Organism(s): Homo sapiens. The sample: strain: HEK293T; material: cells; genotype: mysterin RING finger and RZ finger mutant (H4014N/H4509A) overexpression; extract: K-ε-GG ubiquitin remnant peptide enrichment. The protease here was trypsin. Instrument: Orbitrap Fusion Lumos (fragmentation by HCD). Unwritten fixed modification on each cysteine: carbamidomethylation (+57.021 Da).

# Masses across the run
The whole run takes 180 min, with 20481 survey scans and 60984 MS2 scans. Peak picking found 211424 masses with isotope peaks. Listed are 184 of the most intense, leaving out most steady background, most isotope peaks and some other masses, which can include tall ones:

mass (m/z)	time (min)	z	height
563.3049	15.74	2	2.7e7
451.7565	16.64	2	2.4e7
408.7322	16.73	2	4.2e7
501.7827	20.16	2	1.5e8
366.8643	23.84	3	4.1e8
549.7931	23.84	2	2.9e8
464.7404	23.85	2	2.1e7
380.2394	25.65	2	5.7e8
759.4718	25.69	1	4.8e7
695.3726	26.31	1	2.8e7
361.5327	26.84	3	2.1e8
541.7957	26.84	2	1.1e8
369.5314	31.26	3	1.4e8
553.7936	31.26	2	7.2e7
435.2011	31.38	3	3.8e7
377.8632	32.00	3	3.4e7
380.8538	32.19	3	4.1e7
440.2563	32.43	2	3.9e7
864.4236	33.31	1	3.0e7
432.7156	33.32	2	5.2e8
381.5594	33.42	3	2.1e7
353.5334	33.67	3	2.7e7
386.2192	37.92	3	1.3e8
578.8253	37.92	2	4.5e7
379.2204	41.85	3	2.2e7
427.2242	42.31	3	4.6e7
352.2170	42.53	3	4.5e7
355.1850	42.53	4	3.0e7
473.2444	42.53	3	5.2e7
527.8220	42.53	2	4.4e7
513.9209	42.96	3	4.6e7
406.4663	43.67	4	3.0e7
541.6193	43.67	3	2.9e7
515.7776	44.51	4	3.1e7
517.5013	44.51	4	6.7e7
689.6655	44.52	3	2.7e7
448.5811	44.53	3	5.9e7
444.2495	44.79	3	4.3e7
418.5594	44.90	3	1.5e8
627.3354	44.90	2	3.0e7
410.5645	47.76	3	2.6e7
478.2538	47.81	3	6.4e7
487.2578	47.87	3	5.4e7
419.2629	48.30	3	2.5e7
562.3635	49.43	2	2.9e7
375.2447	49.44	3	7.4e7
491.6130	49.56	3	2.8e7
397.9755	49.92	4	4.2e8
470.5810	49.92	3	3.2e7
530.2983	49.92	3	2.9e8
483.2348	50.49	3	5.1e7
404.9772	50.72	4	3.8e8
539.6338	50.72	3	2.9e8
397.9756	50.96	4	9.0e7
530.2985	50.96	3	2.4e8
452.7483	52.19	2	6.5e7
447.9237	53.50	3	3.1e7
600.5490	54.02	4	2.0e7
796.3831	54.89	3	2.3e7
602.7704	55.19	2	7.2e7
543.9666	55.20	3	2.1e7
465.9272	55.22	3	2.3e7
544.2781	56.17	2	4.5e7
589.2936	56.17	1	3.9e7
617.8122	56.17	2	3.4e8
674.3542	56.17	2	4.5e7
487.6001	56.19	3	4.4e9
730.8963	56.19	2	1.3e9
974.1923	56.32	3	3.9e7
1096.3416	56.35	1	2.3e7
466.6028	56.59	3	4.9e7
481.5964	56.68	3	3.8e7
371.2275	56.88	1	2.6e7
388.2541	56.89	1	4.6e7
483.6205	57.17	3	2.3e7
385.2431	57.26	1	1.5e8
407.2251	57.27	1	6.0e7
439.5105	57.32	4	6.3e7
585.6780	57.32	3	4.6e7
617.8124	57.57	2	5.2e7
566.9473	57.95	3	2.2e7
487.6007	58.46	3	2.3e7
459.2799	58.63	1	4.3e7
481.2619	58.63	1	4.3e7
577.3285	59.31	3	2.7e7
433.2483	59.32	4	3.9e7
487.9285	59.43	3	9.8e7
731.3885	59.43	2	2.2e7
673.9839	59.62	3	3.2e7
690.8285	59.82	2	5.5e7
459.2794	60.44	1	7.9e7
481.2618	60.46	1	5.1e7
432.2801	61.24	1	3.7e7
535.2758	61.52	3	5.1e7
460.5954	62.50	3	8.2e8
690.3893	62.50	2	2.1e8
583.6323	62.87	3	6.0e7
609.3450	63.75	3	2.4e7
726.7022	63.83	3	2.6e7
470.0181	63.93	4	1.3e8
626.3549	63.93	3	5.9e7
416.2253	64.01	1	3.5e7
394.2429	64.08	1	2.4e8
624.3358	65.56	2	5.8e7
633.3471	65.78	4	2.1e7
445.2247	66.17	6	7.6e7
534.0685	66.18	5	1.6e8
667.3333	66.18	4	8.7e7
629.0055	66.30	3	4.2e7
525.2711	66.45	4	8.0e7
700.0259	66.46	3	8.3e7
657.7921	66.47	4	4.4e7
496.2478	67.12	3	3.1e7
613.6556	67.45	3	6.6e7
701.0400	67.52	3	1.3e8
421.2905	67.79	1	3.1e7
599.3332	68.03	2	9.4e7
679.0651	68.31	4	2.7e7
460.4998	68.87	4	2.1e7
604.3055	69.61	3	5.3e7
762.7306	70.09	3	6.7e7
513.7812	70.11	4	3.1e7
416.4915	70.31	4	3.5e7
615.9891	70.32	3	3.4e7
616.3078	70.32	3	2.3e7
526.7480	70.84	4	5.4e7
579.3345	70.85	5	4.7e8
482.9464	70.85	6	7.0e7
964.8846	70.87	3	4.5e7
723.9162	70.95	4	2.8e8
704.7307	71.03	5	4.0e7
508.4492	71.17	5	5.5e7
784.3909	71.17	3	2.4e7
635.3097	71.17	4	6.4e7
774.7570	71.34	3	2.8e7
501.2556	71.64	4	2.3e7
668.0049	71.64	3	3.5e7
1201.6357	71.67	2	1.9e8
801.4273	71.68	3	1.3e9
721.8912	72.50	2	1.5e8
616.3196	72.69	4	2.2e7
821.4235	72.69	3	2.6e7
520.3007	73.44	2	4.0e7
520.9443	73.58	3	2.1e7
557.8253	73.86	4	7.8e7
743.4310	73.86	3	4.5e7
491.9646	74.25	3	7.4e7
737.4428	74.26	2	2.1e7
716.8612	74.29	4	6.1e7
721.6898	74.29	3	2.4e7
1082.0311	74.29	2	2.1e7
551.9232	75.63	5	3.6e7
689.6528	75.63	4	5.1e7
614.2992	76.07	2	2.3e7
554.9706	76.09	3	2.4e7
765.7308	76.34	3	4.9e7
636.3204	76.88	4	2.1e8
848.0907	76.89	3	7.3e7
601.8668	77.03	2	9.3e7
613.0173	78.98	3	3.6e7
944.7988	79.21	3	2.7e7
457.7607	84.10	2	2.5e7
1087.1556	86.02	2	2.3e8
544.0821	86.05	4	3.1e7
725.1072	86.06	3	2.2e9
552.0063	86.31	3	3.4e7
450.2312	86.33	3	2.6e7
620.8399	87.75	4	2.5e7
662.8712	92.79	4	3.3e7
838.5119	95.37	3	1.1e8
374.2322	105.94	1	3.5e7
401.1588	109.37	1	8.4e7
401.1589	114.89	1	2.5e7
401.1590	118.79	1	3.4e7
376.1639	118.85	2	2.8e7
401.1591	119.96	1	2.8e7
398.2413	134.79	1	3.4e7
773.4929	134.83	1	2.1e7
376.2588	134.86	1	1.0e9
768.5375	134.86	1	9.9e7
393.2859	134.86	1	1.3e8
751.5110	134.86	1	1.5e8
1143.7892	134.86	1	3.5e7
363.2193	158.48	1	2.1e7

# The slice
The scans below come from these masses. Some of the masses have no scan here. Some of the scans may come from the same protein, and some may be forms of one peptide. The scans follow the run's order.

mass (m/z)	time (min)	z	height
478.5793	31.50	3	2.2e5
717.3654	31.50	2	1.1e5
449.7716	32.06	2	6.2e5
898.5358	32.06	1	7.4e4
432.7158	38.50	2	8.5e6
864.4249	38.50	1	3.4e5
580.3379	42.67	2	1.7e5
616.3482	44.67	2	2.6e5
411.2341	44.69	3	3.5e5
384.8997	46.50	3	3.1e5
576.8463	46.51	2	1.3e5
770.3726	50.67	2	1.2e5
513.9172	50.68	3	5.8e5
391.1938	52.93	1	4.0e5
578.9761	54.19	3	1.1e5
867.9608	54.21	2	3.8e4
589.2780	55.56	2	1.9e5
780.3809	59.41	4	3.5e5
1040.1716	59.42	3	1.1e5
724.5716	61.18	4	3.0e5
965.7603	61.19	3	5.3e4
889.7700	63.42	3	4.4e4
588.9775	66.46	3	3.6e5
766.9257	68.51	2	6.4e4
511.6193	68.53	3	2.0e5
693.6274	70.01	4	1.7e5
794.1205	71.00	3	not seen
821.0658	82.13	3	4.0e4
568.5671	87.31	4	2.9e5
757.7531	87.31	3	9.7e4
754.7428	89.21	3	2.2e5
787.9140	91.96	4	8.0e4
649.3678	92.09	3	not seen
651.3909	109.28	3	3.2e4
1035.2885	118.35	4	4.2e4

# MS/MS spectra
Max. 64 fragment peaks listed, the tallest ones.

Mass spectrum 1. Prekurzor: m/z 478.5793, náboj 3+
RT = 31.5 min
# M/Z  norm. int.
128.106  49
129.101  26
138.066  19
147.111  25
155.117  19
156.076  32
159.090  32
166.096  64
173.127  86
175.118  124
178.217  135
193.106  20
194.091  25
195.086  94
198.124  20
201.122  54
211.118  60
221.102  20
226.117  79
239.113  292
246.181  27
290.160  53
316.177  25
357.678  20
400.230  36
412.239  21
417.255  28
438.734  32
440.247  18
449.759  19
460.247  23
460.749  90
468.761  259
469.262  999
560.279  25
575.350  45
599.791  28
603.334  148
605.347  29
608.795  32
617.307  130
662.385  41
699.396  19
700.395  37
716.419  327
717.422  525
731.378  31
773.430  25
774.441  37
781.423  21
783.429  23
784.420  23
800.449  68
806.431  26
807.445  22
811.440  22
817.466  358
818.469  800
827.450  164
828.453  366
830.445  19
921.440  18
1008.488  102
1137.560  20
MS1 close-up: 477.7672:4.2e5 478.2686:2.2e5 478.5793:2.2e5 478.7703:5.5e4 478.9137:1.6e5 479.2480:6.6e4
Annotated peaks: {"129.101": "y(1)-H2O", "147.111": "y(1)", "173.127": "a(2)", "201.122": "b(2)", "246.181": "y(2)", "575.350": "y(4)", "608.795": "y(11)-NH3(2+)", "617.307": "y(11)(2+)", "662.385": "y(5)", "806.431": "y(7)", "1008.488": "y(9)"}
Proposed peptide: VTPQSDGSSSK(+114.04)VK (confidence 90%)
Source protein: Heat shock 70 kDa protein 4 (HSPA4, P34932)

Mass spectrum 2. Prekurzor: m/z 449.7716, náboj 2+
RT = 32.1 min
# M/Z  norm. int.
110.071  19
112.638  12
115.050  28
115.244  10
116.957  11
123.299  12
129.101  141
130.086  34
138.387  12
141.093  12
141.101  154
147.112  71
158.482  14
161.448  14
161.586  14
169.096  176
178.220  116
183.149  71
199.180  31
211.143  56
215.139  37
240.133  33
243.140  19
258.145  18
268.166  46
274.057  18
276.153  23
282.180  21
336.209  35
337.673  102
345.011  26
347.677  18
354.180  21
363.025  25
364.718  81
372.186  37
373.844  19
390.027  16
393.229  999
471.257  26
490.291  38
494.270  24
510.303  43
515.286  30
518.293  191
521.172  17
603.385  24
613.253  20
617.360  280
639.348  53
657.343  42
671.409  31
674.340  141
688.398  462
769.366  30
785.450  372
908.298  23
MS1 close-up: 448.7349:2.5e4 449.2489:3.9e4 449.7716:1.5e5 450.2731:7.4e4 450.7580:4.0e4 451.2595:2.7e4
Annotated peaks: {"129.101": "y(1)-H2O", "130.086": "y(1)-NH3", "141.101": "PA-CO internal", "147.112": "y(1)", "169.096": "PA internal", "183.149": "a(2)", "211.143": "b(2)", "258.145": "y(2)-H2O", "268.166": "PAV internal", "276.153": "y(2)", "282.180": "b(3)", "372.186": "K(+114.04)E internal", "393.229": "y(6)(2+)", "471.257": "VK(+114.04)E internal", "510.303": "PAVK(+114.04) internal", "518.293": "y(3)", "617.360": "y(4)", "639.348": "PAVK(+114.04)E internal", "688.398": "y(5)", "785.450": "y(6)"}
Proposed peptide: IPAVK(+114.04)EK (confidence 99%)
Source protein: Heat shock 70 kDa protein 4 (HSPA4, P34932)

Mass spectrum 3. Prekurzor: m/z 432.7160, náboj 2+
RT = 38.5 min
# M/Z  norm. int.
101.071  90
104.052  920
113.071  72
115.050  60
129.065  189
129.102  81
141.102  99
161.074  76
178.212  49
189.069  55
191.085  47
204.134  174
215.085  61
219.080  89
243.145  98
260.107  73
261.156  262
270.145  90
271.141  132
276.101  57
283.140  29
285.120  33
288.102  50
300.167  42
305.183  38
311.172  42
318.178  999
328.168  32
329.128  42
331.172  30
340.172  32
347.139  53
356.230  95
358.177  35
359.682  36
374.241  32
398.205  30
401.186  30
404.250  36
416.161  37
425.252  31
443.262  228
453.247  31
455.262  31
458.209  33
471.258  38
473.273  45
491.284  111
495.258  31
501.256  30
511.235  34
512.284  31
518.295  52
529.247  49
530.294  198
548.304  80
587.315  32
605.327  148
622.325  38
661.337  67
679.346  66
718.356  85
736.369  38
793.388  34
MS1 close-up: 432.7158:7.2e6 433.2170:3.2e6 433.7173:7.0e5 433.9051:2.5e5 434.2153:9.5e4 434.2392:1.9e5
Annotated peaks: {"101.071": "a(2)", "104.052": "Imm-M", "129.065": "b(2)", "161.074": "GM-CO internal", "189.069": "GM internal", "191.085": "MS-CO internal", "219.080": "MS internal", "260.107": "b(3)", "276.101": "GMS internal", "300.167": "y(2)-H2O", "318.178": "y(2)", "329.128": "b(4)-H2O", "347.139": "b(4)", "356.230": "LK(+114.04) internal", "359.682": "y(6)-H2O(2+)", "416.161": "b(5)-H2O", "425.252": "SLK(+114.04)-H2O internal", "443.262": "SLK(+114.04) internal", "518.295": "y(4)", "529.247": "b(6)-H2O", "530.294": "SSLK(+114.04) internal", "587.315": "y(5)-H2O", "605.327": "y(5)", "718.356": "y(6)-H2O", "736.369": "y(6)", "793.388": "y(7)"}
Proposed peptide: AGMSSLK(+114.04)G (confidence 99%)
Source protein: T-complex protein 1 subunit zeta (CCT6A, P40227)

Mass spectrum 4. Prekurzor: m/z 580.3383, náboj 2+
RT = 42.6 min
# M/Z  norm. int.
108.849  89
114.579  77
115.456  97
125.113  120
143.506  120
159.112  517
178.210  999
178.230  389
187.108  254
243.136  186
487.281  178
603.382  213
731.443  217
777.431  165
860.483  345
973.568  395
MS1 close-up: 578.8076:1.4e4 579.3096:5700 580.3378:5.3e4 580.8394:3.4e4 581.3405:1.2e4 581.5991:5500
Annotated peaks: {"159.112": "a(2)", "187.108": "b(2)", "243.136": "LE internal", "603.382": "y(4)", "731.443": "y(5)", "860.483": "y(6)", "973.568": "y(7)"}
Proposed peptide: SVLEQTK(+114.04)LK (confidence 65%); SVLEQTKLK(+114.04) (confidence 35%)
Source protein: Heat shock 70 kDa protein 4 (HSPA4, P34932)

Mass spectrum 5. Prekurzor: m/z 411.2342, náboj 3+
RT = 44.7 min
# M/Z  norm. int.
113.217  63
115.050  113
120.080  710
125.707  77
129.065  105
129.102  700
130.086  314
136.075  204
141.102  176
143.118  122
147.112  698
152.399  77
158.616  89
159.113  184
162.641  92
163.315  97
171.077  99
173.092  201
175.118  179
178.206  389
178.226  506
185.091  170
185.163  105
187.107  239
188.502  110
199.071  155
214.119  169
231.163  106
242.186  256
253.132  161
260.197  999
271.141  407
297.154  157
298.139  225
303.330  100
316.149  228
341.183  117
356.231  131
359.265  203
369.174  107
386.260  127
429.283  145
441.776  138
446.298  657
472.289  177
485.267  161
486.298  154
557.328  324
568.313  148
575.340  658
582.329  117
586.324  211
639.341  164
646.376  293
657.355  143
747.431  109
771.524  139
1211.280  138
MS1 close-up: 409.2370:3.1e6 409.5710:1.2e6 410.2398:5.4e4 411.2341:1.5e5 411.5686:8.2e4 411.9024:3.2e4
Annotated peaks: {"129.102": "y(1)-H2O", "130.086": "y(1)-NH3", "147.112": "y(1)", "242.186": "y(2)-H2O", "260.197": "y(2)", "298.139": "ESV-H2O internal", "316.149": "ESV internal", "356.231": "b(2)", "359.265": "y(3)", "446.298": "y(4)", "485.267": "b(3)", "557.328": "y(5)-H2O", "568.313": "b(4)-H2O", "575.340": "y(5)", "586.324": "b(4)", "639.341": "b(5)-H2O", "646.376": "y(6)", "657.355": "b(5)", "747.431": "y(7)"}
Proposed peptide: LK(+114.04)ETAESVLK (confidence 99%)
Source protein: Heat shock 70 kDa protein 4 (HSPA4, P34932)

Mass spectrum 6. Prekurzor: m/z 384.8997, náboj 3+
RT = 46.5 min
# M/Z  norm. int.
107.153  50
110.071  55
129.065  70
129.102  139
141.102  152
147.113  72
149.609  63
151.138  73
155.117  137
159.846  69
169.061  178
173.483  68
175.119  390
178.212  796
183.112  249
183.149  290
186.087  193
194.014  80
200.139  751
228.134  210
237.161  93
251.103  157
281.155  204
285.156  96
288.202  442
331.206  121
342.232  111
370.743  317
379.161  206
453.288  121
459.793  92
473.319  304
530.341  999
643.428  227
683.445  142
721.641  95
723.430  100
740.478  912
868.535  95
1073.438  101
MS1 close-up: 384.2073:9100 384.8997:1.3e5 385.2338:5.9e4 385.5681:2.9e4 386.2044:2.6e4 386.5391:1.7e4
Annotated peaks: {"175.119": "y(1)", "186.087": "GQ internal", "200.139": "a(2)", "228.134": "b(2)", "285.156": "b(3)", "288.202": "y(2)", "370.743": "y(5)(2+)", "530.341": "y(3)", "643.428": "y(4)", "740.478": "y(5)", "868.535": "y(6)"}
Proposed peptide: NLGQPIK(+114.04)IR (confidence 99%)
Source protein: Heat shock 70 kDa protein 4 (HSPA4, P34932)

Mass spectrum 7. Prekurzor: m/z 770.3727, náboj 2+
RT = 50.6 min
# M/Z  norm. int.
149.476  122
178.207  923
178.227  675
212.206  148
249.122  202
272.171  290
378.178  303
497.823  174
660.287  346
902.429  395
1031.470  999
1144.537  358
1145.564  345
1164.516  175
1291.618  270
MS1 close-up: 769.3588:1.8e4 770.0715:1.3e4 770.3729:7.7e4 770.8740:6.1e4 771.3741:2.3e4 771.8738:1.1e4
Annotated peaks: {"249.122": "b(2)", "272.171": "y(2)", "378.178": "b(3)-H2O", "660.287": "y(5)", "902.429": "y(6)", "1031.470": "y(7)", "1144.537": "y(8)", "1291.618": "y(9)"}
Proposed peptide: FTFIEK(+114.04)CNNPR (confidence 99%)
Source protein: T-complex protein 1 subunit zeta (CCT6A, P40227)

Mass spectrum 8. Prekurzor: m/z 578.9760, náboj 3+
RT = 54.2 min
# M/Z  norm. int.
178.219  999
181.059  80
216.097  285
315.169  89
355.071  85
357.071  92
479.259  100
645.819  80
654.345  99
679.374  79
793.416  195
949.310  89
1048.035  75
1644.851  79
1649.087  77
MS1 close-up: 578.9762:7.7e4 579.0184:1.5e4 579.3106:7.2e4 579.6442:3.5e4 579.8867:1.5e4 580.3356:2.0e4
Annotated peaks: {"216.097": "b(2)", "315.169": "b(3)", "479.259": "y(4)", "645.819": "y(11)-NH3(2+)", "654.345": "y(11)(2+)", "679.374": "y(6)", "793.416": "y(7)"}
Proposed peptide: SQVISNAK(+114.04)NTVQGFK (confidence 90%)
Source protein: Heat shock 70 kDa protein 4 (HSPA4, P34932)

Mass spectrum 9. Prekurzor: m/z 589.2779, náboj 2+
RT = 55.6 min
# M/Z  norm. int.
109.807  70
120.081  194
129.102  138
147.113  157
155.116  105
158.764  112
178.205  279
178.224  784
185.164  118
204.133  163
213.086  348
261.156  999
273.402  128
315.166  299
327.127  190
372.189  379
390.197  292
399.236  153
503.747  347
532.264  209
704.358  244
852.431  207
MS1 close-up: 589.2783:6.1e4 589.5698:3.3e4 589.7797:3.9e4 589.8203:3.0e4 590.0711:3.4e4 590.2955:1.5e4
Annotated peaks: nothing assigned
Proposed peptide: not identified

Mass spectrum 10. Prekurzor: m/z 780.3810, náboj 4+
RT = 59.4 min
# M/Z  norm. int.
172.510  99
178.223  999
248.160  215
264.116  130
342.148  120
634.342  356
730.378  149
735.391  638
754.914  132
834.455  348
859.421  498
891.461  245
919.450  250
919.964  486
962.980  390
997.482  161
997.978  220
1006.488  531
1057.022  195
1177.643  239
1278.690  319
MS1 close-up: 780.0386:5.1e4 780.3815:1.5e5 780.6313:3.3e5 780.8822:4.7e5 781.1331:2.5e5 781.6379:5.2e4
Annotated peaks: {"248.160": "y(2)", "634.342": "y(6)", "730.378": "b(7)", "735.391": "y(7)", "834.455": "y(8)", "859.421": "b(8)", "919.450": "y(17)(2+)", "962.980": "y(18)(2+)", "997.482": "y(19)-H2O(2+)", "997.978": "y(19)-NH3(2+)", "1006.488": "b(9)", "1057.022": "y(20)(2+)", "1177.643": "y(10)", "1278.690": "y(11)"}
Proposed peptide: TKSENGLEFTSSGSANTETTK(+114.04)VTGSLETK (confidence 90%)
Source protein: Non-selective voltage-gated ion channel VDAC1 (VDAC1, P21796)

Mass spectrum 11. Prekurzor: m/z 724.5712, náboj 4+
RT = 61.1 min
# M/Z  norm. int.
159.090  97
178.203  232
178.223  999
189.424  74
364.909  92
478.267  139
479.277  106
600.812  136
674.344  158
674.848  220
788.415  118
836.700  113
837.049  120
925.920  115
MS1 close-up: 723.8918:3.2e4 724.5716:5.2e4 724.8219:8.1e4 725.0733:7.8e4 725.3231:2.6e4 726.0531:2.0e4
Annotated peaks: {"159.090": "Imm-W", "478.267": "y(4)", "600.812": "y(10)(2+)", "674.344": "y(11)(2+)", "674.848": "y(11)(2+) 13C", "788.415": "y(13)(2+)", "836.700": "y(22)(3+)", "925.920": "y(15)(2+)"}
Proposed peptide: WNSPAEEGSSDCEVFSK(+114.04)NHAAPFSK (confidence 90%)
Source protein: Heat shock 70 kDa protein 4 (HSPA4, P34932)

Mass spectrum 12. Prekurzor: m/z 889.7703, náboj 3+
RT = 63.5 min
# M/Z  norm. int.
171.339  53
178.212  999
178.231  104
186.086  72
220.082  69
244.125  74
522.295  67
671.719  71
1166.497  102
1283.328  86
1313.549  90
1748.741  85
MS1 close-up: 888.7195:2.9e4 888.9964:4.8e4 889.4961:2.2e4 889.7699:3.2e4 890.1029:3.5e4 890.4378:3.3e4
Annotated peaks: {"186.086": "b(2)", "1166.497": "y(10)", "1313.549": "y(11)"}
Proposed peptide: GQVAKK(+114.04)EDLISAFGTDDQTEICK (confidence 30%); GQVAK(+114.04)KEDLISAFGTDDQTEICK (confidence 30%)
Source protein: Ribosome maturation protein SBDS (SBDS, Q9Y3A5), if the peptide is right

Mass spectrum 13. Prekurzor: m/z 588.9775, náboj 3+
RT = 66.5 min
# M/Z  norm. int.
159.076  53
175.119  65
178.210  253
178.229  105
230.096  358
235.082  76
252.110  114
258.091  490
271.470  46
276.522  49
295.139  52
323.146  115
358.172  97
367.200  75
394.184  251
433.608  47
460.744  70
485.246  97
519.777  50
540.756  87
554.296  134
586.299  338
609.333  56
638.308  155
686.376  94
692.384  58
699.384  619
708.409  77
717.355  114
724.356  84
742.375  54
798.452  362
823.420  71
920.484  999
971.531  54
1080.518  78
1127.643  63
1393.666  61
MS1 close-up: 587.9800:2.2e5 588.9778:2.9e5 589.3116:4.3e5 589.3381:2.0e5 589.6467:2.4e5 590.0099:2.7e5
Annotated peaks: {"175.119": "y(1)", "235.082": "b(2)-NH3", "252.110": "b(2)", "323.146": "b(3)", "394.184": "b(4)", "586.299": "y(4)", "638.308": "b(6)", "686.376": "y(10)(2+)", "699.384": "y(5)", "798.452": "y(6)"}
Proposed peptide: NHAAPFSK(+114.04)VLTFYR (confidence 99%)
Source protein: Heat shock 70 kDa protein 4 (HSPA4, P34932)

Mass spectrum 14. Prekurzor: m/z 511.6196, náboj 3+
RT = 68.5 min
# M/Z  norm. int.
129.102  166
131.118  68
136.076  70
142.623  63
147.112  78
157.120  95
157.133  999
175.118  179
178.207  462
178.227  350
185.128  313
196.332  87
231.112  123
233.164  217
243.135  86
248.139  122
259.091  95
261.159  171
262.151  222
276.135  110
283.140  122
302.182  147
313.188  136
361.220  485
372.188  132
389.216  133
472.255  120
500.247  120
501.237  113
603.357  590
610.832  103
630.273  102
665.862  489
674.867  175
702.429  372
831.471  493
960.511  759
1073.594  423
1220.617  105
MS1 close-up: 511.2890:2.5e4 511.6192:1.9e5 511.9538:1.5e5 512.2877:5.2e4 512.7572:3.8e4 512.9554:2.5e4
Annotated peaks: {"157.133": "a(2)", "175.118": "y(1)", "185.128": "b(2)", "233.164": "FL-CO internal", "243.135": "LE internal", "248.139": "QF-CO internal", "259.091": "EE internal", "261.159": "FL internal", "262.151": "y(2)", "276.135": "QF internal", "302.182": "y(4)(2+)", "313.188": "b(3)", "361.220": "y(3)", "389.216": "LQF internal", "603.357": "y(4)", "610.832": "y(9)(2+)", "665.862": "y(10)-H2O(2+)", "674.867": "y(10)(2+)", "702.429": "y(5)", "831.471": "y(6)", "960.511": "y(7)", "1073.594": "y(8)"}
Proposed peptide: ALQFLEEVK(+114.04)VSR (confidence 99%)
Source protein: T-complex protein 1 subunit zeta (CCT6A, P40227)

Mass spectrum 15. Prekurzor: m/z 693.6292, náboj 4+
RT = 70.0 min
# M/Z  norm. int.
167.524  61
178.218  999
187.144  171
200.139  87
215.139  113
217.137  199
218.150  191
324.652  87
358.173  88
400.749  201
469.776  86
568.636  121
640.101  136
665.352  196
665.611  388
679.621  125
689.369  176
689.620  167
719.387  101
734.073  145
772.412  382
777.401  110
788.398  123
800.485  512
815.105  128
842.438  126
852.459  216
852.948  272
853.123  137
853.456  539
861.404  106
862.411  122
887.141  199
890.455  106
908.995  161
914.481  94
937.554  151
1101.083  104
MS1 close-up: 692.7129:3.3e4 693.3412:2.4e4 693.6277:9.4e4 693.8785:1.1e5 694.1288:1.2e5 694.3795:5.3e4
Annotated peaks: {"187.144": "a(2)", "200.139": "y(2)-H2O", "215.139": "b(2)", "218.150": "y(2)", "358.173": "K(+114.04)D internal", "400.749": "y(8)(2+)", "568.636": "y(15)(3+)", "689.369": "precursor-NH3(4+)", "689.620": "precursor-NH3(4+) 13C", "719.387": "y(13)(2+)", "734.073": "y(20)(3+)", "772.412": "y(21)(3+)", "788.398": "b(13)-H2O(2+)", "800.485": "y(8)", "842.438": "b(7)", "852.459": "y(15)(2+)", "853.123": "y(22)(3+)", "908.995": "y(16)(2+)", "937.554": "y(9)"}
Proposed peptide: LTK(+114.04)DGNVLLHEMQIQHPTASLIAK (confidence 90%)
Source protein: T-complex protein 1 subunit zeta (CCT6A, P40227)

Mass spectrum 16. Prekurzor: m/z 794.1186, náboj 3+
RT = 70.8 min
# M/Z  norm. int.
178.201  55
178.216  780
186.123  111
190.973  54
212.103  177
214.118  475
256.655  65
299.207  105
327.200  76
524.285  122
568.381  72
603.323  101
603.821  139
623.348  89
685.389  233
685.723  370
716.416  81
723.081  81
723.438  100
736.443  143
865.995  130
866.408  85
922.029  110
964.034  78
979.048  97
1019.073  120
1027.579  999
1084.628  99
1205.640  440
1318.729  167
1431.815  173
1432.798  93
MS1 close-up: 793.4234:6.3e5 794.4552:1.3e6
Annotated peaks: {"623.348": "y(4)", "685.389": "y(12)(2+)", "736.443": "y(5)", "1027.579": "y(8)", "1432.798": "b(13)-H2O"}
Proposed peptide: KKYHILVEGDGIPPPIK(+114.04)SFK (confidence 30%); KKYHILVEGDGIPPPIKSFK(+114.04) (confidence 30%)
Source protein: Probable ATP-dependent RNA helicase DDX41 (DDX41, Q9UJV9), if the peptide is right

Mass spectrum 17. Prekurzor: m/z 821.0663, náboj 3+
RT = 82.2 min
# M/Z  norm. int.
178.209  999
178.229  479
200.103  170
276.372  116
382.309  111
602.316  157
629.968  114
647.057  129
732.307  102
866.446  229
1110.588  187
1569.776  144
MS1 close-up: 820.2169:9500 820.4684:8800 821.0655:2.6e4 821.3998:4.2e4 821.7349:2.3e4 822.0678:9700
Annotated peaks: {"200.103": "b(2)", "866.446": "y(6)", "1110.588": "y(8)", "1569.776": "y(12)"}
Proposed peptide: AQWITYETTQEMLNYAK(+114.04)TR (confidence 60%)
Source protein: Kinetochore-associated protein 1 (KNTC1, P50748), if the peptide is right

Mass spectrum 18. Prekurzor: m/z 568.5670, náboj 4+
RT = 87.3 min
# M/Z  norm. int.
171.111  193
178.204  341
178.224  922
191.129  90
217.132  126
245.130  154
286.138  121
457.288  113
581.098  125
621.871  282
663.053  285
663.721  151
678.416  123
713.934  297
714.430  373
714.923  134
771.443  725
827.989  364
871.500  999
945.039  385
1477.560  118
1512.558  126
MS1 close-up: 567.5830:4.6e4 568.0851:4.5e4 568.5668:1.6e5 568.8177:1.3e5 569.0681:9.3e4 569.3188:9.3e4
Annotated peaks: {"171.111": "b(2)", "245.130": "PF internal", "286.138": "b(3)", "457.288": "y(8)(2+)", "621.871": "y(10)(2+)", "678.416": "y(11)(2+)", "713.934": "y(12)(2+)", "714.430": "y(12)(2+) 13C", "771.443": "y(13)(2+)", "827.989": "y(14)(2+)", "871.500": "y(15)(2+)", "945.039": "y(16)(2+)"}
Proposed peptide: GIDPFSLDALSK(+114.04)EGIVALRR (confidence 99%)
Source protein: T-complex protein 1 subunit zeta (CCT6A, P40227)

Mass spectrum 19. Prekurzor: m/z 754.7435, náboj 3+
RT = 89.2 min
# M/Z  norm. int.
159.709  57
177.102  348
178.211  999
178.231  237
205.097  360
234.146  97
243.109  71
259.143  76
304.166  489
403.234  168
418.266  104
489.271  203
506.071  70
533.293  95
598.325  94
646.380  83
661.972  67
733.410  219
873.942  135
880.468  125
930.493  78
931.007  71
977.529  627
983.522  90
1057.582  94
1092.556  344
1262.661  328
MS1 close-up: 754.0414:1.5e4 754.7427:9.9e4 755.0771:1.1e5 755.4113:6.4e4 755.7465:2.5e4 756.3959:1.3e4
Annotated peaks: {"177.102": "a(2)", "205.097": "b(2)", "234.146": "y(2)", "243.109": "NQ internal", "304.166": "b(3)", "403.234": "b(4)", "418.266": "y(4)", "489.271": "y(9)(2+)", "533.293": "y(5)", "646.380": "y(6)", "733.410": "y(7)", "880.468": "y(8)", "930.493": "y(16)(2+)", "977.529": "y(9)", "983.522": "b(8)-NH3", "1057.582": "b(9)", "1092.556": "y(10)", "1262.661": "y(12)"}
Proposed peptide: GFVVINQK(+114.04)GIDPFSLDALSK (confidence 99%)
Source protein: T-complex protein 1 subunit zeta (CCT6A, P40227)

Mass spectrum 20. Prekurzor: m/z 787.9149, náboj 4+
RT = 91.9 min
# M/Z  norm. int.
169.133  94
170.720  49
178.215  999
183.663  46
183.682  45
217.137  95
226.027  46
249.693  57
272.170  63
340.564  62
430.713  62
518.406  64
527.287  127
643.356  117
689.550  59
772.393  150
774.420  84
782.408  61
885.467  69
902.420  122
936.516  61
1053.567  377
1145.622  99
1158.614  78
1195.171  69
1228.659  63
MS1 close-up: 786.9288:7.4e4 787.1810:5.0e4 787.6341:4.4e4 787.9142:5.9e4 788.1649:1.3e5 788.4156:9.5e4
Annotated peaks: {"217.137": "a(2)", "272.170": "y(2)", "527.287": "y(8)(2+)", "643.356": "y(4)", "772.393": "y(5)", "782.408": "PALEEK(+114.04) internal", "885.467": "y(6)", "1053.567": "y(8)"}
Proposed peptide: LMNETTAVALAYGIYKQDLPALEEK(+114.04)PR (confidence 60%)
Source protein: Heat shock 70 kDa protein 4 (HSPA4, P34932), if the peptide is right

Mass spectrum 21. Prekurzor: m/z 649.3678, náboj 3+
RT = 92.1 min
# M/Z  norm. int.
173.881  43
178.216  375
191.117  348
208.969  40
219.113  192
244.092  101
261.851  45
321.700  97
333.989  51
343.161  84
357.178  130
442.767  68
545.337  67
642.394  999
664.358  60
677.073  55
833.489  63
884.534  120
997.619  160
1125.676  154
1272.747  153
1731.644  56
Annotated peaks: {"191.117": "a(2)", "219.113": "b(2)", "244.092": "DQ internal", "321.700": "y(6)(2+)", "343.161": "DQV internal", "357.178": "LDQ internal", "442.767": "y(7)(2+)", "545.337": "y(5)", "642.394": "y(6)", "884.534": "y(7)", "997.619": "y(8)", "1125.676": "y(9)", "1272.747": "y(10)"}
Proposed peptide: AFLDQVFQLK(+114.04)PGLSLR (confidence 90%)
Source protein: Guanine nucleotide exchange factor C9orf72 (C9orf72, Q96LT7)

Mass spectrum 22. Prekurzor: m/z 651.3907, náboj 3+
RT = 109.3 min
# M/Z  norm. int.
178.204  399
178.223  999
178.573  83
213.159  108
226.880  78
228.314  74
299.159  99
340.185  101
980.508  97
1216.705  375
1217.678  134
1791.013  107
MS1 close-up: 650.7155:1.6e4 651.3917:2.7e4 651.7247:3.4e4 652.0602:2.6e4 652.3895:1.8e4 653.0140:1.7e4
Annotated peaks: {"213.159": "b(2)", "1216.705": "y(9)"}
Proposed peptide: VLAPELIPSILEK(+114.04)FIR (confidence 60%)
Source protein: Kinetochore-associated protein 1 (KNTC1, P50748), if the peptide is right

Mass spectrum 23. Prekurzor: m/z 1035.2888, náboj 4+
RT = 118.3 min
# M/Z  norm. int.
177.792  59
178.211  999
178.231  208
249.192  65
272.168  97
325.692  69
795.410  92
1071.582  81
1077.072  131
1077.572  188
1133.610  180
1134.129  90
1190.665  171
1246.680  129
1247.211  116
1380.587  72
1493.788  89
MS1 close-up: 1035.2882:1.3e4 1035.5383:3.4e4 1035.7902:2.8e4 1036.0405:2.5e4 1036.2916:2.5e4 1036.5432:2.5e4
Annotated peaks: {"272.168": "y(2)", "795.410": "y(7)", "1077.072": "y(18)(2+)", "1077.572": "y(18)(2+) 13C", "1133.610": "y(19)(2+)", "1246.680": "y(21)(2+)"}
Proposed peptide: VATAQDDITGDGTTSNVLIIGELLK(+114.04)QADLYISEGLHPR (confidence 60%)
Source protein: T-complex protein 1 subunit zeta (CCT6A, P40227), if the peptide is right

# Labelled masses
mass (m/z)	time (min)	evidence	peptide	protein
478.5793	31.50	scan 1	VTPQSDGSSSK(+114.04)VK	HSPA4
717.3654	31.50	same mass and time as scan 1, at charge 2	VTPQSDGSSSK(+114.04)VK	HSPA4
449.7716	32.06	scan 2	IPAVK(+114.04)EK	HSPA4
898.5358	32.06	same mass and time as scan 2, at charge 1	IPAVK(+114.04)EK	HSPA4
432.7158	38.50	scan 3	AGMSSLK(+114.04)G	CCT6A
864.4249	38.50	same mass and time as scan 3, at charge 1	AGMSSLK(+114.04)G	CCT6A
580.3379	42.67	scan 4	SVLEQTK(+114.04)LK (site uncertain)	HSPA4
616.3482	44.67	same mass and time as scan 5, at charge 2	LK(+114.04)ETAESVLK	HSPA4
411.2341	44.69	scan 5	LK(+114.04)ETAESVLK	HSPA4
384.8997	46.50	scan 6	NLGQPIK(+114.04)IR	HSPA4
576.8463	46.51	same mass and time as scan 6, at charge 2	NLGQPIK(+114.04)IR	HSPA4
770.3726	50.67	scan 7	FTFIEK(+114.04)CNNPR	CCT6A
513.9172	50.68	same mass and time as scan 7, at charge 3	FTFIEK(+114.04)CNNPR	CCT6A
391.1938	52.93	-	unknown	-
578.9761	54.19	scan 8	SQVISNAK(+114.04)NTVQGFK	HSPA4
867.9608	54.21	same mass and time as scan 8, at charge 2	SQVISNAK(+114.04)NTVQGFK	HSPA4
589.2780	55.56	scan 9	unknown	-
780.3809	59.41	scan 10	TKSENGLEFTSSGSANTETTK(+114.04)VTGSLETK	VDAC1
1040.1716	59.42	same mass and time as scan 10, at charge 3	TKSENGLEFTSSGSANTETTK(+114.04)VTGSLETK	VDAC1
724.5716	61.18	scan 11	WNSPAEEGSSDCEVFSK(+114.04)NHAAPFSK	HSPA4
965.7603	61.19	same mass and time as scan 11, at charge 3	WNSPAEEGSSDCEVFSK(+114.04)NHAAPFSK	HSPA4
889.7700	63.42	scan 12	GQVAKK(+114.04)EDLISAFGTDDQTEICK (only a guess)	SBDS, if the peptide is right
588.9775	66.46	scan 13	NHAAPFSK(+114.04)VLTFYR	HSPA4
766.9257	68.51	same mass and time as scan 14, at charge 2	ALQFLEEVK(+114.04)VSR	CCT6A
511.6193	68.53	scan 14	ALQFLEEVK(+114.04)VSR	CCT6A
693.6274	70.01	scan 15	LTK(+114.04)DGNVLLHEMQIQHPTASLIAK	CCT6A
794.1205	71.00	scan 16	KKYHILVEGDGIPPPIK(+114.04)SFK (only a guess)	DDX41, if the peptide is right
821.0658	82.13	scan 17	AQWITYETTQEMLNYAK(+114.04)TR (uncertain)	KNTC1, if the peptide is right
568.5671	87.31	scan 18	GIDPFSLDALSK(+114.04)EGIVALRR	CCT6A
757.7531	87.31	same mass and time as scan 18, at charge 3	GIDPFSLDALSK(+114.04)EGIVALRR	CCT6A
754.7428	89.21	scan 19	GFVVINQK(+114.04)GIDPFSLDALSK	CCT6A
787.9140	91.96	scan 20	LMNETTAVALAYGIYKQDLPALEEK(+114.04)PR (uncertain)	HSPA4, if the peptide is right
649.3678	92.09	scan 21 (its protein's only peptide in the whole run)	AFLDQVFQLK(+114.04)PGLSLR	C9orf72 (rests on one peptide)
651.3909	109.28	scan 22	VLAPELIPSILEK(+114.04)FIR (uncertain)	KNTC1, if the peptide is right
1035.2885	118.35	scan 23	VATAQDDITGDGTTSNVLIIGELLK(+114.04)QADLYISEGLHPR (uncertain)	CCT6A, if the peptide is right

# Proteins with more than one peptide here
- Scans 1, 2, 4, 5, 6, 8, 11 and 13: 8 peptides of Heat shock 70 kDa protein 4 (HSPA4, P34932). These scans cover residues 54-68, 125-134, 323-331, 347-353, 406-436, 467-479 and 680-688 of its 840 residues. Scan 20 may belong here too.
- Scans 3, 7, 14, 15, 18 and 19: 6 peptides of T-complex protein 1 subunit zeta (CCT6A, P40227). These scans cover residues 56-79, 130-141, 288-315, 360-370 and 524-531 of its 531 residues. Scan 23 may belong here too.